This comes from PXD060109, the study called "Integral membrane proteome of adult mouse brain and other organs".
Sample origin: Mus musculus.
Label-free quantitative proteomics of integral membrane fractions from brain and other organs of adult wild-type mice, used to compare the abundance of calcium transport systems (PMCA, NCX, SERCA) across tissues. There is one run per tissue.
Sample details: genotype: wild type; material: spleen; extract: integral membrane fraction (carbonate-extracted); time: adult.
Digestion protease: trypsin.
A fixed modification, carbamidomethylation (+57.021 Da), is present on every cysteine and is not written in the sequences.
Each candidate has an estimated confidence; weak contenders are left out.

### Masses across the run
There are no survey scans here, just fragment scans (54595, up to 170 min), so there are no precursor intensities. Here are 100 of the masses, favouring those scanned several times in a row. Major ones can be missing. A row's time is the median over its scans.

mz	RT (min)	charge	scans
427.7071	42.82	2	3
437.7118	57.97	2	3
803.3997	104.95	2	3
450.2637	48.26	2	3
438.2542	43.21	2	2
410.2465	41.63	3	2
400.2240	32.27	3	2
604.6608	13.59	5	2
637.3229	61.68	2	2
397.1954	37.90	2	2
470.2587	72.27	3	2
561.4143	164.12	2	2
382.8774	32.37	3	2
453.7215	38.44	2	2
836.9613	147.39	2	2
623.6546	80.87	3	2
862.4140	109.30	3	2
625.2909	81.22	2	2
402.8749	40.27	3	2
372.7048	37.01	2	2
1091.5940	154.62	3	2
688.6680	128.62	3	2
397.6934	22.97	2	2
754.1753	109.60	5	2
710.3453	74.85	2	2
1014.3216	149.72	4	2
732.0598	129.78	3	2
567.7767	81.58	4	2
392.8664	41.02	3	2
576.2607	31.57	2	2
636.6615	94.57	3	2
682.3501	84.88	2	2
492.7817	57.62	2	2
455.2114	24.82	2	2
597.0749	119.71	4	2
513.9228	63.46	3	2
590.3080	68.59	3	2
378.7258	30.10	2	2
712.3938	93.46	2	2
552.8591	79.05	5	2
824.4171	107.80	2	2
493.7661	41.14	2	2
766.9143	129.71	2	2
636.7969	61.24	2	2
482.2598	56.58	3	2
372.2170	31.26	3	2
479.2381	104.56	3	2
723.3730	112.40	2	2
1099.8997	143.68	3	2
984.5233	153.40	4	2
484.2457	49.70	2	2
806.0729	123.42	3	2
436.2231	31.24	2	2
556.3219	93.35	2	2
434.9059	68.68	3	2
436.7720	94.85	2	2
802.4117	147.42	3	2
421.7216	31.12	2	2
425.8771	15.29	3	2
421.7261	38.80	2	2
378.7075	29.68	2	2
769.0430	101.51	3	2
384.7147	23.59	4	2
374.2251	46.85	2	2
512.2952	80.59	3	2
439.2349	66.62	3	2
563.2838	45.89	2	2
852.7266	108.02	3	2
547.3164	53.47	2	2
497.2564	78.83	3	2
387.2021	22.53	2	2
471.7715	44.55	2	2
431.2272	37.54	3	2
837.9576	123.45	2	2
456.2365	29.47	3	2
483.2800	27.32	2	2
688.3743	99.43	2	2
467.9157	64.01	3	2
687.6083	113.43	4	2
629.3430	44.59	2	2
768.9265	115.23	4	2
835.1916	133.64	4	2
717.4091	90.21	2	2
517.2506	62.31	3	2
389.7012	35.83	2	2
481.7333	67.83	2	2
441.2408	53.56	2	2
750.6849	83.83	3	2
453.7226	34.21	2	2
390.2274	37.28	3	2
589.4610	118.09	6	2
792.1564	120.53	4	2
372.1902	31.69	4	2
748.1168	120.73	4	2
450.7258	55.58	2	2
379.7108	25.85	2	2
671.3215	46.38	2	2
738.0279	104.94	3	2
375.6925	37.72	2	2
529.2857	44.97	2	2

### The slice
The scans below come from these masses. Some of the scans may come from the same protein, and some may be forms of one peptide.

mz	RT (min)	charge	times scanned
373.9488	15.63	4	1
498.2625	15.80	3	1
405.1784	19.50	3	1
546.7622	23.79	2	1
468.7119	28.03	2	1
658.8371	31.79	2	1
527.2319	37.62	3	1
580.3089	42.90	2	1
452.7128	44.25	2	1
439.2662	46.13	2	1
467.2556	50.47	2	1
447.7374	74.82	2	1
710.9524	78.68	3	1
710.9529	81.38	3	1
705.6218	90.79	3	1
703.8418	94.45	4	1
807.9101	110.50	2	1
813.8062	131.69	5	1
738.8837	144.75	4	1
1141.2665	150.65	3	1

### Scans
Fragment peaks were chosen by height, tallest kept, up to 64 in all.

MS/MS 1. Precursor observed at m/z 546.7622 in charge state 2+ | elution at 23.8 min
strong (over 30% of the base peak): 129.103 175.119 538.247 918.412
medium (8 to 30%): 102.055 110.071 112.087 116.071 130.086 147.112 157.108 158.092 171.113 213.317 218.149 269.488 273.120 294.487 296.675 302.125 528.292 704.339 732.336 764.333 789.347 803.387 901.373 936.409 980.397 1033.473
Peak assignments: 175.119 -> y1; 789.347 -> y7; 936.409 -> y8; 732.336 -> b6; 803.387 -> b7; 918.412 -> b8; 157.108 -> y1-H2O; 158.092 -> y1-NH3; 273.120 -> y2-NH3; 901.373 -> b8-NH3; 538.247 -> prec-NH3++; 102.055 -> immonium E; 112.087 -> immonium R-NH3
Top candidate: RFNENAADR
Confidence in the match: very likely, 90%
Protein: Zinc finger C2HC domain-containing protein 1A (Zc2hc1a, Q8BJH1)

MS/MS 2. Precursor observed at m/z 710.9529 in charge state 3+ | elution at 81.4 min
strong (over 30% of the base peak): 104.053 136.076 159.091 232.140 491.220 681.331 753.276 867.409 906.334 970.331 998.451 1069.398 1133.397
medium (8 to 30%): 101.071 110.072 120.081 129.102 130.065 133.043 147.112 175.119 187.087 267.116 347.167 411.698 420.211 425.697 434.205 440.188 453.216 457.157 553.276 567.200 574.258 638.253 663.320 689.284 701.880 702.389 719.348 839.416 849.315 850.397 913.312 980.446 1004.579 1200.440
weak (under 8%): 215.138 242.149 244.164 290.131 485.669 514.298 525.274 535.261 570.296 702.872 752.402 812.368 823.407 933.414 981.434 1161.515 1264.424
Peak assignments: 175.119 -> y1; 232.140 -> y2; 347.167 -> y3; 434.205 -> y4; 491.220 -> y5; 638.253 -> y6; 753.276 -> y7; 913.312 -> y8; 457.157 -> y8++; 970.331 -> y9; 485.669 -> y9++; 1133.397 -> y10; 567.200 -> y10++; 1264.424 -> y11; 440.188 -> b5; 553.276 -> b6; 681.331 -> b7; 867.409 -> b8; 998.451 -> b9; 1161.515 -> b10; 849.315 -> b15++; 574.258 -> y6-CH4SO; 689.284 -> y7-CH4SO; 906.334 -> y9-CH4SO; 1069.398 -> y10-CH4SO; 1200.440 -> y11-CH4SO; 535.261 -> b6-H2O; 663.320 -> b7-H2O; 425.697 -> b8-NH3++; 980.446 -> b9-H2O; 981.434 -> b9-NH3; 525.274 -> a6; 839.416 -> a8; 215.138 -> int TL; 242.149 -> int LQ; 101.071 -> immonium Q; 104.053 -> immonium M; 110.072 -> immonium H; 133.043 -> immonium C(cam); 136.076 -> immonium Y; 159.091 -> immonium W
Top candidate: GGSHTLQWMYGCDM[+15.9949]GSDGR
Confidence in the match: near certain, 99%
Protein: H-2 class I histocompatibility antigen, Q7 alpha chain (H2-Q7, P14429) (or a close relative)

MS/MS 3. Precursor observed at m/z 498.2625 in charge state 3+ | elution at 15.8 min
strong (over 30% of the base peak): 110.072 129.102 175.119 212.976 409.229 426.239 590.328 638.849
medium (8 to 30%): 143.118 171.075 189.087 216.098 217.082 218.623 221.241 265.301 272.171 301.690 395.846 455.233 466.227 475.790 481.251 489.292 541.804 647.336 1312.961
Peak assignments: 175.119 -> y1; 272.171 -> y2; 409.229 -> y3; 647.336 -> y5; 541.804 -> y9++; 590.328 -> y10++; 638.849 -> y11++; 426.239 -> y11+++; 217.082 -> b2; 189.087 -> a2; 110.072 -> immonium H
Top candidate: TDPPKAHVTHHPR
Confidence in the match: very likely, 95%
Protein: H-2 class I histocompatibility antigen, Q7 alpha chain (H2-Q7, P14429) (or a close relative)

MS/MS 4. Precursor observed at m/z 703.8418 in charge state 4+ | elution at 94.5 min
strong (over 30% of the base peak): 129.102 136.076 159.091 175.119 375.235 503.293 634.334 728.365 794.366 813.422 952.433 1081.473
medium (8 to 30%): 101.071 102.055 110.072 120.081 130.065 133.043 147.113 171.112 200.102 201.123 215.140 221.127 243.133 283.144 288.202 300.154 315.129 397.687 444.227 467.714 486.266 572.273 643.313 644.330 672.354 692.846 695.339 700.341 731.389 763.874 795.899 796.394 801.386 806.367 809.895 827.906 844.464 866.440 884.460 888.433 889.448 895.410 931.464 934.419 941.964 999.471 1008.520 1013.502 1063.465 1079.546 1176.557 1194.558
Peak assignments: 175.119 -> y1; 288.202 -> y2; 375.235 -> y3; 503.293 -> y4; 634.334 -> y5; 794.366 -> y6; 397.687 -> y6++; 895.410 -> y7; 952.433 -> y8; 1081.473 -> y9; 1194.558 -> y10; 444.227 -> b3; 643.313 -> b5; 700.341 -> b6; 813.422 -> b7; 884.460 -> b8; 1013.502 -> b9; 692.846 -> b12++; 728.365 -> b13++; 809.895 -> b14++; 866.440 -> b15++; 486.266 -> y4-NH3; 934.419 -> y8-H2O; 467.714 -> y8-H2O++; 1063.465 -> y9-H2O; 1176.557 -> y10-H2O; 796.394 -> b7-NH3; 801.386 -> b14-NH3++; 171.112 -> int GI; 200.102 -> int QA; 201.123 -> int SL; 215.140 -> int LE-CO; 243.133 -> int LE; 300.154 -> int LEG; 315.129 -> int DQA; 101.071 -> immonium Q; 102.055 -> immonium E; 133.043 -> immonium C(cam); 136.076 -> immonium Y; 159.091 -> immonium W
Top candidate: KWEQAGIAEKDQAYLEGTCMQSLR
Confidence in the match: near certain, 99%
Protein: H-2 class I histocompatibility antigen, Q7 alpha chain (H2-Q7, P14429) (or a close relative)

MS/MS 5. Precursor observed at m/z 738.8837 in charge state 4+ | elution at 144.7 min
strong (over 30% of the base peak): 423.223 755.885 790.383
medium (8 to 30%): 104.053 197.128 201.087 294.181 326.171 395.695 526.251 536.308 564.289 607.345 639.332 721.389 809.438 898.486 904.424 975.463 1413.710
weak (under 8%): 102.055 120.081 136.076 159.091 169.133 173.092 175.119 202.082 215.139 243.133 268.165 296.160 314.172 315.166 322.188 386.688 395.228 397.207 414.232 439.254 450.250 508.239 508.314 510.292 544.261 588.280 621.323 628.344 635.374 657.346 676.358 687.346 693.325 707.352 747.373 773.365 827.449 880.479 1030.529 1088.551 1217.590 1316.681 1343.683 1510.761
Peak assignments: 175.119 -> y1; 322.188 -> y2; 450.250 -> y3; 564.289 -> y4; 693.325 -> y5; 790.383 -> y6; 395.695 -> y6++; 904.424 -> y7; 975.463 -> y8; 1088.551 -> y9; 1217.590 -> y10; 1413.710 -> y12; 707.352 -> y12++; 1510.761 -> y13; 755.885 -> y13++; 201.087 -> b2; 314.172 -> b3; 544.261 -> b5; 657.346 -> b6; 827.449 -> b8; 898.486 -> b9; 1343.683 -> b13; 386.688 -> y6-H2O++; 747.373 -> y13-NH3++; 296.160 -> b3-H2O; 526.251 -> b5-H2O; 639.332 -> b6-H2O; 809.438 -> b8-H2O; 880.479 -> b9-H2O; 102.055 -> a1; 173.092 -> a2; 169.133 -> int VP-CO; 197.128 -> int VP; 202.082 -> int SN; 215.139 -> int TI; 243.133 -> int IE; 294.181 -> int VPP; 315.166 -> int SNL; 326.171 -> int PVE; 414.232 -> int SNLV; 423.223 -> int PPVE; 439.254 -> int PVEL; 510.292 -> int PVELA; 536.308 -> int PPVEL; 607.345 -> int PPVELA; 104.053 -> immonium M; 120.081 -> immonium F
Top candidate: EAIETIVAAMSNLVPPVELANPENQFR
Confidence in the match: near certain, 99%
Protein: Guanine nucleotide-binding protein G(s) subunit alpha isoforms XLas (Gnas, Q6R0H7)

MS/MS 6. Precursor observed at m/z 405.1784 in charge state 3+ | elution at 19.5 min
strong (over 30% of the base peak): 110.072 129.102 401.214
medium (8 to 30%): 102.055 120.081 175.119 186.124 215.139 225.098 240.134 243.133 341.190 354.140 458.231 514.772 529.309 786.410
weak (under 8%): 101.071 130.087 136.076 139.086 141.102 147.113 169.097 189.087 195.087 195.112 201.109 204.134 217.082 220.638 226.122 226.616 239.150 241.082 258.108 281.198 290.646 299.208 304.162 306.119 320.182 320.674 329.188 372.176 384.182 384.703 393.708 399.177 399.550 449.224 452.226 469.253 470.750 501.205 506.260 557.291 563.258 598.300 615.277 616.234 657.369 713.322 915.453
Peak assignments: 147.113 -> y1; 204.134 -> y2; 341.190 -> y3; 469.253 -> y4; 598.300 -> y5; 713.322 -> y6; 225.098 -> b2; 354.140 -> b3; 501.205 -> b4; 616.234 -> b5; 129.102 -> y1-H2O; 130.087 -> y1-NH3; 186.124 -> y2-H2O; 452.226 -> y4-NH3; 226.616 -> y4-NH3++; 290.646 -> y5-H2O++; 399.177 -> prec-H2O+++; 101.071 -> immonium Q; 102.055 -> immonium E; 110.072 -> immonium H; 120.081 -> immonium F
Top candidate: HSEFDEQHGK
Confidence in the match: near certain, 99%
Protein: Vesicle-trafficking protein SEC22b (Sec22b, O08547)

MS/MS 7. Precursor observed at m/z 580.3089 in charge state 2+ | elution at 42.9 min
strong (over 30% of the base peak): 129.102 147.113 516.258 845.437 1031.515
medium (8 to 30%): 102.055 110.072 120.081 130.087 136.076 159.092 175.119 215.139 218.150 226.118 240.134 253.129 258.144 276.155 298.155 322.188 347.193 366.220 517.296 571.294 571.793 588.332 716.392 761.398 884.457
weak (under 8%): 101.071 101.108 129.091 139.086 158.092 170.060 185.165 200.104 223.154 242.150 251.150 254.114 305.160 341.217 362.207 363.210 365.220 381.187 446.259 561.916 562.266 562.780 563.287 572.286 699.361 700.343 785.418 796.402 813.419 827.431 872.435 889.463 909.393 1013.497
Against scan 4, this peptide measures about 1652.73 Da lighter. Recurring here: that scan's b6, b7, b8 and b9.
Peak assignments: 147.113 -> y1; 276.155 -> y2; 347.193 -> y3; 517.296 -> y5; 588.332 -> y6; 716.392 -> y7; 845.437 -> y8; 1031.515 -> y9; 516.258 -> y9++; 572.286 -> b4; 700.343 -> b6; 813.419 -> b7; 884.457 -> b8; 1013.497 -> b9; 129.102 -> y1-H2O; 130.087 -> y1-NH3; 258.144 -> y2-H2O; 699.361 -> y7-NH3; 827.431 -> y8-H2O; 298.155 -> b2-NH3; 796.402 -> b7-NH3; 101.108 -> a1; 571.294 -> prec-H2O++; 571.793 -> prec-NH3++; 200.104 -> int QA; 242.150 -> int AGI; 101.071 -> immonium Q; 102.055 -> immonium E; 159.092 -> immonium W
Top candidate: KWEQAGIAEK
Confidence in the match: near certain, 99%
Protein: H-2 class I histocompatibility antigen, Q7 alpha chain (H2-Q7, P14429) (or a close relative)

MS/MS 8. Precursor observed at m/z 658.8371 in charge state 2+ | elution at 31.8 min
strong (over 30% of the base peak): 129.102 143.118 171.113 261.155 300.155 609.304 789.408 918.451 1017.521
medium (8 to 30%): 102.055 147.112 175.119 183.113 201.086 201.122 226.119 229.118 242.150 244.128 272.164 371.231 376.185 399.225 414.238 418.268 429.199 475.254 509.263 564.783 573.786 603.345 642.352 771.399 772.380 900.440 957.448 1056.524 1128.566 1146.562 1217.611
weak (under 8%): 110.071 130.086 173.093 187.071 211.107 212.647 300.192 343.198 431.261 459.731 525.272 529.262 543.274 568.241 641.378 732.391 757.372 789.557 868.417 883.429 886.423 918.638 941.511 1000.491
Peak assignments: 147.112 -> y1; 261.155 -> y2; 376.185 -> y3; 475.254 -> y4; 603.345 -> y5; 732.391 -> y6; 789.408 -> y7; 918.451 -> y8; 459.731 -> y8++; 1017.521 -> y9; 509.263 -> y9++; 1146.562 -> y10; 573.786 -> y10++; 1217.611 -> y11; 609.304 -> y11++; 171.113 -> b2; 300.155 -> b3; 399.225 -> b4; 1056.524 -> b10; 129.102 -> y1-H2O; 130.086 -> y1-NH3; 244.128 -> y2-NH3; 771.399 -> y7-H2O; 772.380 -> y7-NH3; 900.440 -> y8-H2O; 1000.491 -> y9-NH3; 1128.566 -> y10-H2O; 564.783 -> y10-H2O++; 143.118 -> a2; 272.164 -> a3; 371.231 -> a4; 173.093 -> int AE-CO; 187.071 -> int EG; 201.086 -> int AE; 201.122 -> int EV-CO; 211.107 -> int EV-H2O; 229.118 -> int EV; 343.198 -> int KVD; 429.199 -> int AEVE; 102.055 -> immonium E
Top candidate: VAEVEGEKVDNK
Confidence in the match: near certain, 99%
Protein: Mitochondrial proton/calcium exchanger protein (Letm1, Q9Z2I0)

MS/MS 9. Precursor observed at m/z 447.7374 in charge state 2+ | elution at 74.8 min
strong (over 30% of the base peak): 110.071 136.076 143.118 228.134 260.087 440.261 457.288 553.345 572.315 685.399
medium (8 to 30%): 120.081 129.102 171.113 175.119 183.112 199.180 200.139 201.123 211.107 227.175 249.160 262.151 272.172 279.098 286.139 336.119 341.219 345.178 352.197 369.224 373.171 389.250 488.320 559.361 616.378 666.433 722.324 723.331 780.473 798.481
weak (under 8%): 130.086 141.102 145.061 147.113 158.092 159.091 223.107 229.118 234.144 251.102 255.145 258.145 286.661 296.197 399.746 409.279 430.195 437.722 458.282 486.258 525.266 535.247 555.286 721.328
Peak assignments: 175.119 -> y1; 389.250 -> y3; 488.320 -> y4; 559.361 -> y5; 616.378 -> y6; 279.098 -> b2; 336.119 -> b3; 158.092 -> y1-NH3; 251.102 -> a2; 136.076 -> immonium Y
Top candidate: [+27.9949]-SYGAVTLR
Confidence in the match: toss-up, 55%
Not ruled out: S[+27.9949]YGAVTLR (long shot, 15%)
These differ only in where the modification sits.
Protein: H-2 class I histocompatibility antigen, Q7 alpha chain (H2-Q7, P14429) (or a close relative), if the peptide is right

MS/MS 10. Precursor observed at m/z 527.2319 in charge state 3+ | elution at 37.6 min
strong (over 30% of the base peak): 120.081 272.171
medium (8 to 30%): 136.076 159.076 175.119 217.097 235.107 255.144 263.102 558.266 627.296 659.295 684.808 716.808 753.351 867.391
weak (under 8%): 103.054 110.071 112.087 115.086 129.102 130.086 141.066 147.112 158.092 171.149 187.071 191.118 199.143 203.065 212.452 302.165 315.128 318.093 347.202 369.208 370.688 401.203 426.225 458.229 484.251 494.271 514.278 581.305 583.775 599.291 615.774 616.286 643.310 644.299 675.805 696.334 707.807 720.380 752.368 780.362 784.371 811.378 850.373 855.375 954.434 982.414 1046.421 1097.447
Peak assignments: 175.119 -> y1; 272.171 -> y2; 401.203 -> y6++; 458.229 -> y7++; 558.266 -> y9++; 615.774 -> y10++; 659.295 -> y11++; 716.808 -> y12++; 263.102 -> b2; 158.092 -> y1-NH3; 255.144 -> y2-NH3; 484.251 -> y4-CH4SO; 784.371 -> y6-NH3; 369.208 -> y6-CH4SO++; 426.225 -> y7-CH4SO++; 627.296 -> y11-CH4SO++; 684.808 -> y12-CH4SO++; 707.807 -> y12-H2O++; 235.107 -> a2; 159.076 -> int DA-CO; 187.071 -> int DA; 203.065 -> int DS; 315.128 -> int AEN; 318.093 -> int DSD; 112.087 -> immonium R-NH3; 120.081 -> immonium F
Top candidate: FDSDAENPRM[+15.9949]EPR
Confidence in the match: near certain, 99%
Protein: H-2 class I histocompatibility antigen, Q7 alpha chain (H2-Q7, P14429) (or a close relative)

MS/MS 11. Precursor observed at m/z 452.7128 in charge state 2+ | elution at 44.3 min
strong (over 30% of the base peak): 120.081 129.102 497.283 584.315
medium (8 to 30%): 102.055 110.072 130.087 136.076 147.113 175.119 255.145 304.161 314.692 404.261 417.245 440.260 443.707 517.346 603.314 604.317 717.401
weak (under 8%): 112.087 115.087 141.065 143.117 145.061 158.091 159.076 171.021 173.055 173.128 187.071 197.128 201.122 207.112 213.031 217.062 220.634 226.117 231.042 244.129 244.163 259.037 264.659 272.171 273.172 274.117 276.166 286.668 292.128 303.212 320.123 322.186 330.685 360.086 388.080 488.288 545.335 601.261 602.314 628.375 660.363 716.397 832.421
Peak assignments: 175.119 -> y1; 304.161 -> y2; 244.129 -> b2; 601.261 -> b5; 158.091 -> y1-NH3; 274.117 -> y4-NH3++; 226.117 -> b2-H2O; 292.128 -> b5-H2O++; 443.707 -> prec-H2O++; 102.055 -> immonium E; 112.087 -> immonium R-NH3
Top candidate: KDPMEER
Confidence in the match: long shot, 25%
Protein: Guanine nucleotide-binding protein G(s) subunit alpha isoforms XLas (Gnas, Q6R0H7), if the peptide is right

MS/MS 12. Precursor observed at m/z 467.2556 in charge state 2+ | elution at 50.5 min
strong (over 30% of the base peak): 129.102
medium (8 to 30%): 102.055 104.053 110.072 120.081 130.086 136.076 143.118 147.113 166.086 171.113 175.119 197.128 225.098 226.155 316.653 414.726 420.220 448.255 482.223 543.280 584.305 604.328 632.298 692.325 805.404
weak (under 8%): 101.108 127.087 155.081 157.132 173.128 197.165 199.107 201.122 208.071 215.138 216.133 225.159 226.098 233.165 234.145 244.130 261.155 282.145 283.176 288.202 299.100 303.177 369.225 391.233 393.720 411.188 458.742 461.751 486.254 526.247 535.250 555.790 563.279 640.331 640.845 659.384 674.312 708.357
Peak assignments: 147.113 -> y1; 448.255 -> y4; 563.279 -> y5; 282.145 -> y5++; 692.325 -> y6; 486.254 -> b4; 129.102 -> y1-H2O; 130.086 -> y1-NH3; 201.122 -> y2-NH3; 674.312 -> y6-H2O; 225.159 -> b2-NH3; 458.742 -> prec-NH3++; 101.108 -> immonium K; 102.055 -> immonium E; 104.053 -> immonium M
Top candidate: IKEDMVAK
Confidence in the match: toss-up, 60%
Not ruled out: KLDEMLGK (long shot, 5%)
The fragments do not clearly separate these candidates.

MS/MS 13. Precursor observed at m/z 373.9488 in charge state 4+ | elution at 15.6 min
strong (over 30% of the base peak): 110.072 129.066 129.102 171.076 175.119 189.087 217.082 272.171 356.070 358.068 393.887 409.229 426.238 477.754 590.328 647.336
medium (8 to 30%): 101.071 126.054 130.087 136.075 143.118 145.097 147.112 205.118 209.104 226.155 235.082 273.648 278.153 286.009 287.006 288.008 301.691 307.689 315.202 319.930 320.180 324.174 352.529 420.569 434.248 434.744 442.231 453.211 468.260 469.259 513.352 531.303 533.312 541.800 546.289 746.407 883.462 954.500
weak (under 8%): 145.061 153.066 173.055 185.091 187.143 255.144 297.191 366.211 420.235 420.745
Same neutral mass as scan 3, in a different charge state and at about the same time. Shared peaks include that scan's b2, y1, y2, y3, y5, y9++, y10++ and y11+++.
Peak assignments: 175.119 -> y1; 272.171 -> y2; 409.229 -> y3; 205.118 -> y3++; 546.289 -> y4; 273.648 -> y4++; 647.336 -> y5; 324.174 -> y5++; 746.407 -> y6; 883.462 -> y7; 442.231 -> y7++; 954.500 -> y8; 477.754 -> y8++; 541.800 -> y9++; 590.328 -> y10++; 393.887 -> y10+++; 426.238 -> y11+++; 319.930 -> y11++++; 217.082 -> b2; 255.144 -> y2-NH3; 189.087 -> a2; 209.104 -> int AH; 226.155 -> int PK; 297.191 -> int PKA; 434.248 -> int PKAH; 531.303 -> int PPKAH; 110.072 -> immonium H; 320.180 -> y11++++ isotope
Top candidate: TDPPKAHVTHHPR
Confidence in the match: very likely, 95%
Not ruled out: SEPPKAHVTHHPR (long shot, 5%)
The fragments do not clearly separate these candidates.
Protein: H-2 class I histocompatibility antigen, Q7 alpha chain (H2-Q7, P14429) (or a close relative)

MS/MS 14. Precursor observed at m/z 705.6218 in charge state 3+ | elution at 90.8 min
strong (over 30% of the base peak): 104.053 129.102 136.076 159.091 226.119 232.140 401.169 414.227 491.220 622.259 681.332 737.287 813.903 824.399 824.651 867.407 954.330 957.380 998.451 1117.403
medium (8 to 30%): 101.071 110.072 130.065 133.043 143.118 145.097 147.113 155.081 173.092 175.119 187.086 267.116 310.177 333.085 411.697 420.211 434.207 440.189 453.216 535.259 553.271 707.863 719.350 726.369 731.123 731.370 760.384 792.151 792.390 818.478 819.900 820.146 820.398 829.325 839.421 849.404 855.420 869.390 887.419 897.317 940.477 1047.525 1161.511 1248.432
Compared with scan 2, the neutral mass is about 15.99 Da lighter. Shared peaks include that scan's b6, b7, b8, b9, b10, y1, y2 and y5. Shifted by that mass: scan 2's y6 to 622.259, y7 to 737.287, y8 to 897.317, y9 to 954.330, y10 to 1117.403.
Peak assignments: 175.119 -> y1; 232.140 -> y2; 491.220 -> y5; 622.259 -> y6; 737.287 -> y7; 897.317 -> y8; 954.330 -> y9; 1117.403 -> y10; 1248.432 -> y11; 957.380 -> y16++; 440.189 -> b5; 553.271 -> b6; 681.332 -> b7; 867.407 -> b8; 998.451 -> b9; 1161.511 -> b10; 829.325 -> y14-H2O++; 535.259 -> b6-H2O; 849.404 -> b8-H2O; 333.085 -> int GCD; 101.071 -> immonium Q; 104.053 -> immonium M; 110.072 -> immonium H; 133.043 -> immonium C(cam); 136.076 -> immonium Y; 159.091 -> immonium W
Top candidate: GGSHTLQWMYGCDMGSDGR
Confidence in the match: near certain, 99%
Protein: H-2 class I histocompatibility antigen, Q7 alpha chain (H2-Q7, P14429) (or a close relative)

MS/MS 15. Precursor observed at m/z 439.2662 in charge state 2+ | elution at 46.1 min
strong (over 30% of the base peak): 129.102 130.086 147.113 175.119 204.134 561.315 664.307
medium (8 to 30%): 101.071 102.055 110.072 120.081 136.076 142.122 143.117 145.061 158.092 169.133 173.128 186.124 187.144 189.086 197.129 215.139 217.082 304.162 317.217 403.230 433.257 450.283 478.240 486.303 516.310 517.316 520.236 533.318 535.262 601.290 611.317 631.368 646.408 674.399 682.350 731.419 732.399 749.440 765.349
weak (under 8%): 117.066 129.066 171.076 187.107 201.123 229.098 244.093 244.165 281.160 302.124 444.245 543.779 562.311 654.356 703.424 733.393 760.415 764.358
Peak assignments: 147.113 -> y1; 204.134 -> y2; 317.217 -> y3; 433.257 -> b3; 561.315 -> b4; 281.160 -> b4++; 674.399 -> b5; 731.419 -> b6; 129.102 -> y1-H2O; 130.086 -> y1-NH3; 186.124 -> y2-H2O; 187.107 -> y2-NH3; 533.318 -> a4; 646.408 -> a5; 703.424 -> a6; 101.071 -> immonium Q; 136.076 -> immonium Y
Top candidate: RYLQLGK
Confidence in the match: near certain, 98%
Protein: H-2 class I histocompatibility antigen, Q7 alpha chain (H2-Q7, P14429)

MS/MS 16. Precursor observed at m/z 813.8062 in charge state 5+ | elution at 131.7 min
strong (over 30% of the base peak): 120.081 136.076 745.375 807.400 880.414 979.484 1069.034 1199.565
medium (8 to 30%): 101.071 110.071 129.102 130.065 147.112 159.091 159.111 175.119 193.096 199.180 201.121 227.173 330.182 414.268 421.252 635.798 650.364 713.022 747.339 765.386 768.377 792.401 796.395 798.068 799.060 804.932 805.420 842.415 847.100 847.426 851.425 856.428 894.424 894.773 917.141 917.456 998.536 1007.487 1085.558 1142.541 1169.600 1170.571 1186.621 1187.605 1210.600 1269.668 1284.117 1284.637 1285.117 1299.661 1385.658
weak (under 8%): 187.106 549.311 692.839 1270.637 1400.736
Peak assignments: 175.119 -> y1; 421.252 -> y3; 549.311 -> y4; 650.364 -> y5; 765.386 -> y6; 880.414 -> y7; 979.484 -> y8; 1142.541 -> y9; 1199.565 -> y10; 1385.658 -> y12; 635.798 -> b11++; 842.415 -> b15++; 1069.034 -> b20++; 713.022 -> b20+++; 745.375 -> b21+++; 1210.600 -> b22++; 807.400 -> b22+++; 1284.117 -> b23++; 856.428 -> b23+++; 101.071 -> a2; 159.111 -> int VS-CO; 187.106 -> int VS; 201.121 -> int SL; 110.071 -> immonium H; 120.081 -> immonium F; 136.076 -> immonium Y; 159.091 -> immonium W
Top candidate: AGQHSLQYFHTAVSRPGLGEPWFISVGYVDDTQFVR
Confidence in the match: very likely, 90%
Protein: H-2 class I histocompatibility antigen, Q7 alpha chain (H2-Q7, P14429) (or a close relative)

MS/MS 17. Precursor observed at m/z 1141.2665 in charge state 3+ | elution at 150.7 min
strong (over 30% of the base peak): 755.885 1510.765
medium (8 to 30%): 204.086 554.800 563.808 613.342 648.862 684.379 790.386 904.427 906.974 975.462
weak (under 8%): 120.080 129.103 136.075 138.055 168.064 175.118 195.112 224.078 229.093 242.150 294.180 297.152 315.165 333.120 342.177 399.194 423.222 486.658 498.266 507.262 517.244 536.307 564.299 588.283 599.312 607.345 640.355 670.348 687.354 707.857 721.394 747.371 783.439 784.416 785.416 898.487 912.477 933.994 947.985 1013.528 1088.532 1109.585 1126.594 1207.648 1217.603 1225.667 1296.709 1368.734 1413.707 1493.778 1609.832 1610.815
Compared with scan 5, the neutral mass is about 469.27 Da heavier. Shared peaks include that scan's y6, y7, y8, y9, y10, y12, y13 and y13++. Moved by the same mass: scan 5's b2 to 670.348 (b6 here), b3 to 783.439 (b7 here), b5 to 1013.528 (b9 here), b6 to 1126.594 (b10 here), b8 to 1296.709 (b12 here).
Peak assignments: 175.118 -> y1; 790.386 -> y6; 904.427 -> y7; 975.462 -> y8; 1088.532 -> y9; 1217.603 -> y10; 1413.707 -> y12; 1510.765 -> y13; 755.885 -> y13++; 1609.832 -> y14; 229.093 -> b2; 342.177 -> b3; 599.312 -> b5; 670.348 -> b6; 783.439 -> b7; 912.477 -> b8; 1013.528 -> b9; 507.262 -> b9++; 1126.594 -> b10; 563.808 -> b10++; 1225.667 -> b11; 613.342 -> b11++; 1296.709 -> b12; 648.862 -> b12++; 684.379 -> b13++; 906.974 -> b17++; 747.371 -> y13-NH3++; 498.266 -> b9-H2O++; 1109.585 -> b10-NH3; 554.800 -> b10-H2O++; 1207.648 -> b11-H2O; 640.355 -> b12-NH3++; 784.416 -> b15-H2O++; 947.985 -> b18-NH3++; 195.112 -> int PP; 242.150 -> int VAA; 294.180 -> int VPP; 315.165 -> int SNL; 333.120 -> int MSN; 423.222 -> int PPVE; 536.307 -> int PPVEL; 607.345 -> int PPVELA; 120.080 -> immonium F
Top candidate: NNLKEAIETIVAAMSNLVPPVELANPENQFR
Confidence in the match: near certain, 99%
Protein: Guanine nucleotide-binding protein G(s) subunit alpha isoforms XLas (Gnas, Q6R0H7)

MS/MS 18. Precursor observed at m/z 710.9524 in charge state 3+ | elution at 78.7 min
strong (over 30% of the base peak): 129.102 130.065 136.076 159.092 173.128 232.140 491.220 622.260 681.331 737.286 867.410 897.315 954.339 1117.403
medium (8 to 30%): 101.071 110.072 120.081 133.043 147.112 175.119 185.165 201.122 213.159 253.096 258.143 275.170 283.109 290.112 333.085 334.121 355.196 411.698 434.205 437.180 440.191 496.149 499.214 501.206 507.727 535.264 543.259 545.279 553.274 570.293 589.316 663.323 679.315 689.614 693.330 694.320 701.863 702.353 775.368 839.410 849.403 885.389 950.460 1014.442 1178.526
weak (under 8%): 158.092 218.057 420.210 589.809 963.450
The same precursor as scan 2, but 3 min earlier. A modification may sit on another residue here, which would move the fragments between the two sites. The peaks in common include scan 2's b5, b6, b7, b8, y1, y2 and y5.
Peak assignments: 175.119 -> y1; 232.140 -> y2; 491.220 -> y5; 622.260 -> y6; 737.286 -> y7; 897.315 -> y8; 954.339 -> y9; 1117.403 -> y10; 440.191 -> b5; 553.274 -> b6; 681.331 -> b7; 867.410 -> b8; 1014.442 -> b9; 507.727 -> b9++; 158.092 -> y1-NH3; 535.264 -> b6-H2O; 663.323 -> b7-H2O; 849.403 -> b8-H2O; 499.214 -> b9-NH3++; 839.410 -> a8; 218.057 -> int GC; 333.085 -> int GCD; 334.121 -> int WM[+15.9949]; 496.149 -> int YGCD; 101.071 -> immonium Q; 110.072 -> immonium H; 133.043 -> immonium C(cam); 136.076 -> immonium Y; 159.092 -> immonium W
Top candidate: GGSHTLQWM[+15.9949]YGCDMGSDGR
Confidence in the match: near certain, 99%
Protein: H-2 class I histocompatibility antigen, Q7 alpha chain (H2-Q7, P14429) (or a close relative)

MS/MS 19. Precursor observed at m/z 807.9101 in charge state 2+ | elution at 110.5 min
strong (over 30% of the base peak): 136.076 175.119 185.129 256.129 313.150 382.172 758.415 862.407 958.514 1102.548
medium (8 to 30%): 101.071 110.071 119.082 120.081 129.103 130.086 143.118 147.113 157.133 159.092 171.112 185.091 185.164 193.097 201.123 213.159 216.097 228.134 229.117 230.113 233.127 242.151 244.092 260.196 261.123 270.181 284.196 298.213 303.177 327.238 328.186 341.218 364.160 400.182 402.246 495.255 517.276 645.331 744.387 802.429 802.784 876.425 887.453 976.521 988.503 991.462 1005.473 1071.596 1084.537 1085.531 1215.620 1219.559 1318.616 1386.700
Peak assignments: 175.119 -> y1; 303.177 -> y2; 402.246 -> y3; 517.276 -> y4; 645.331 -> y5; 758.415 -> y6; 887.453 -> y7; 988.503 -> y8; 1102.548 -> y9; 256.129 -> b2; 313.150 -> b3; 400.182 -> b4; 1084.537 -> y9-H2O; 1085.531 -> y9-NH3; 382.172 -> b4-H2O; 495.255 -> b5-H2O; 228.134 -> a2; 101.071 -> immonium Q
Top candidate: [+27.9949]-NLGSINTELQDVQR
Confidence in the match: very likely, 90%
Protein: Vesicle-trafficking protein SEC22b (Sec22b, O08547)

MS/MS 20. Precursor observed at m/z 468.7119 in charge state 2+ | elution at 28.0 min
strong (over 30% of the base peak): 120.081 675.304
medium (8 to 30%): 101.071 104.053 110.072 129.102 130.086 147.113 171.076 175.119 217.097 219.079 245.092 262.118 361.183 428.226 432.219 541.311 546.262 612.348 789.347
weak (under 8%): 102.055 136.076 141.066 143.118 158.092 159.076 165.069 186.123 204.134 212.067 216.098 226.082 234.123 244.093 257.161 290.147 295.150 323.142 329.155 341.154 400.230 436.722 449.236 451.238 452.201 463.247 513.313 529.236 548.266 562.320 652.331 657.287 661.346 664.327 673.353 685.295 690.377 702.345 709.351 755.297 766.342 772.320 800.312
Peak assignments: 175.119 -> y1; 290.147 -> y2; 361.183 -> y3; 432.219 -> y4; 546.262 -> y5; 675.304 -> y6; 789.347 -> y7; 262.118 -> b2; 158.092 -> y1-NH3; 529.236 -> y5-NH3; 772.320 -> y7-NH3; 245.092 -> b2-NH3; 234.123 -> a2; 216.098 -> int NE-CO; 226.082 -> int NE-H2O; 244.093 -> int NE; 102.055 -> immonium E; 120.081 -> immonium F
Top candidate: FNENAADR
Confidence in the match: near certain, 99%
Protein: Zinc finger C2HC domain-containing protein 1A (Zc2hc1a, Q8BJH1)
Apparently also in the isolation window: GRDVIAQSQSGTGK [z=3] - 147.113 -> y1; 204.134 -> y2; 329.155 -> b3; 428.226 -> b4; 449.236 -> y5; 541.311 -> b5; 612.348 -> b6; 664.327 -> y7

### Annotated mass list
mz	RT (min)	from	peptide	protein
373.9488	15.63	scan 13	TDPPKAHVTHHPR	H2-Q7 (or a close relative)
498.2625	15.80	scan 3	TDPPKAHVTHHPR	H2-Q7 (or a close relative)
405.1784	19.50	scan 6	HSEFDEQHGK	Sec22b
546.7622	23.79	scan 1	RFNENAADR	Zc2hc1a
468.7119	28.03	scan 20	FNENAADR	Zc2hc1a
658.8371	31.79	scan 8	VAEVEGEKVDNK	Letm1
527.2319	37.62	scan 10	FDSDAENPRM[+15.9949]EPR	H2-Q7 (or a close relative)
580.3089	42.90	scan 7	KWEQAGIAEK	H2-Q7 (or a close relative)
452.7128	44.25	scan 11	KDPMEER (only a guess)	Gnas, if the peptide is right
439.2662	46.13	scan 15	RYLQLGK	H2-Q7
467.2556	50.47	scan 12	IKEDMVAK (uncertain)	-
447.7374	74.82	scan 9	[+27.9949]-SYGAVTLR (uncertain)	H2-Q7 (or a close relative), if the peptide is right
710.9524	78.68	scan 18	GGSHTLQWM[+15.9949]YGCDMGSDGR	H2-Q7 (or a close relative)
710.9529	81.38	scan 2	GGSHTLQWMYGCDM[+15.9949]GSDGR	H2-Q7 (or a close relative)
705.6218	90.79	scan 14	GGSHTLQWMYGCDMGSDGR	H2-Q7 (or a close relative)
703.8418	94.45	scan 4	KWEQAGIAEKDQAYLEGTCMQSLR	H2-Q7 (or a close relative)
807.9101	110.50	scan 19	[+27.9949]-NLGSINTELQDVQR	Sec22b
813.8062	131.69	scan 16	AGQHSLQYFHTAVSRPGLGEPWFISVGYVDDTQFVR	H2-Q7 (or a close relative)
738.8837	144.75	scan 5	EAIETIVAAMSNLVPPVELANPENQFR	Gnas
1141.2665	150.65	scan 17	NNLKEAIETIVAAMSNLVPPVELANPENQFR	Gnas

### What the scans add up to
- Scans 1 and 20: 2 peptides of Zinc finger C2HC domain-containing protein 1A (Zc2hc1a, Q8BJH1). These scans cover residues 128-136 of its 324 residues.
- Scans 2, 3, 4, 7, 10, 13, 14, 15, 16 and 18: 7 peptides of H-2 class I histocompatibility antigen, Q7 alpha chain (H2-Q7, P14429). These scans cover residues 21-69, 111-129, 167-197 and 203-215 of its 334 residues. 6 of the peptides could also come from a close relative. Scan 9 may belong here too.
- Scans 5 and 17: 2 peptides of Guanine nucleotide-binding protein G(s) subunit alpha isoforms XLas (Gnas, Q6R0H7). These scans cover residues 836-866 of its 1133 residues. Scan 11 may belong here too.
- Scans 6 and 19: 2 peptides of Vesicle-trafficking protein SEC22b (Sec22b, O08547). These scans cover residues 92-101 and 134-147 of its 215 residues.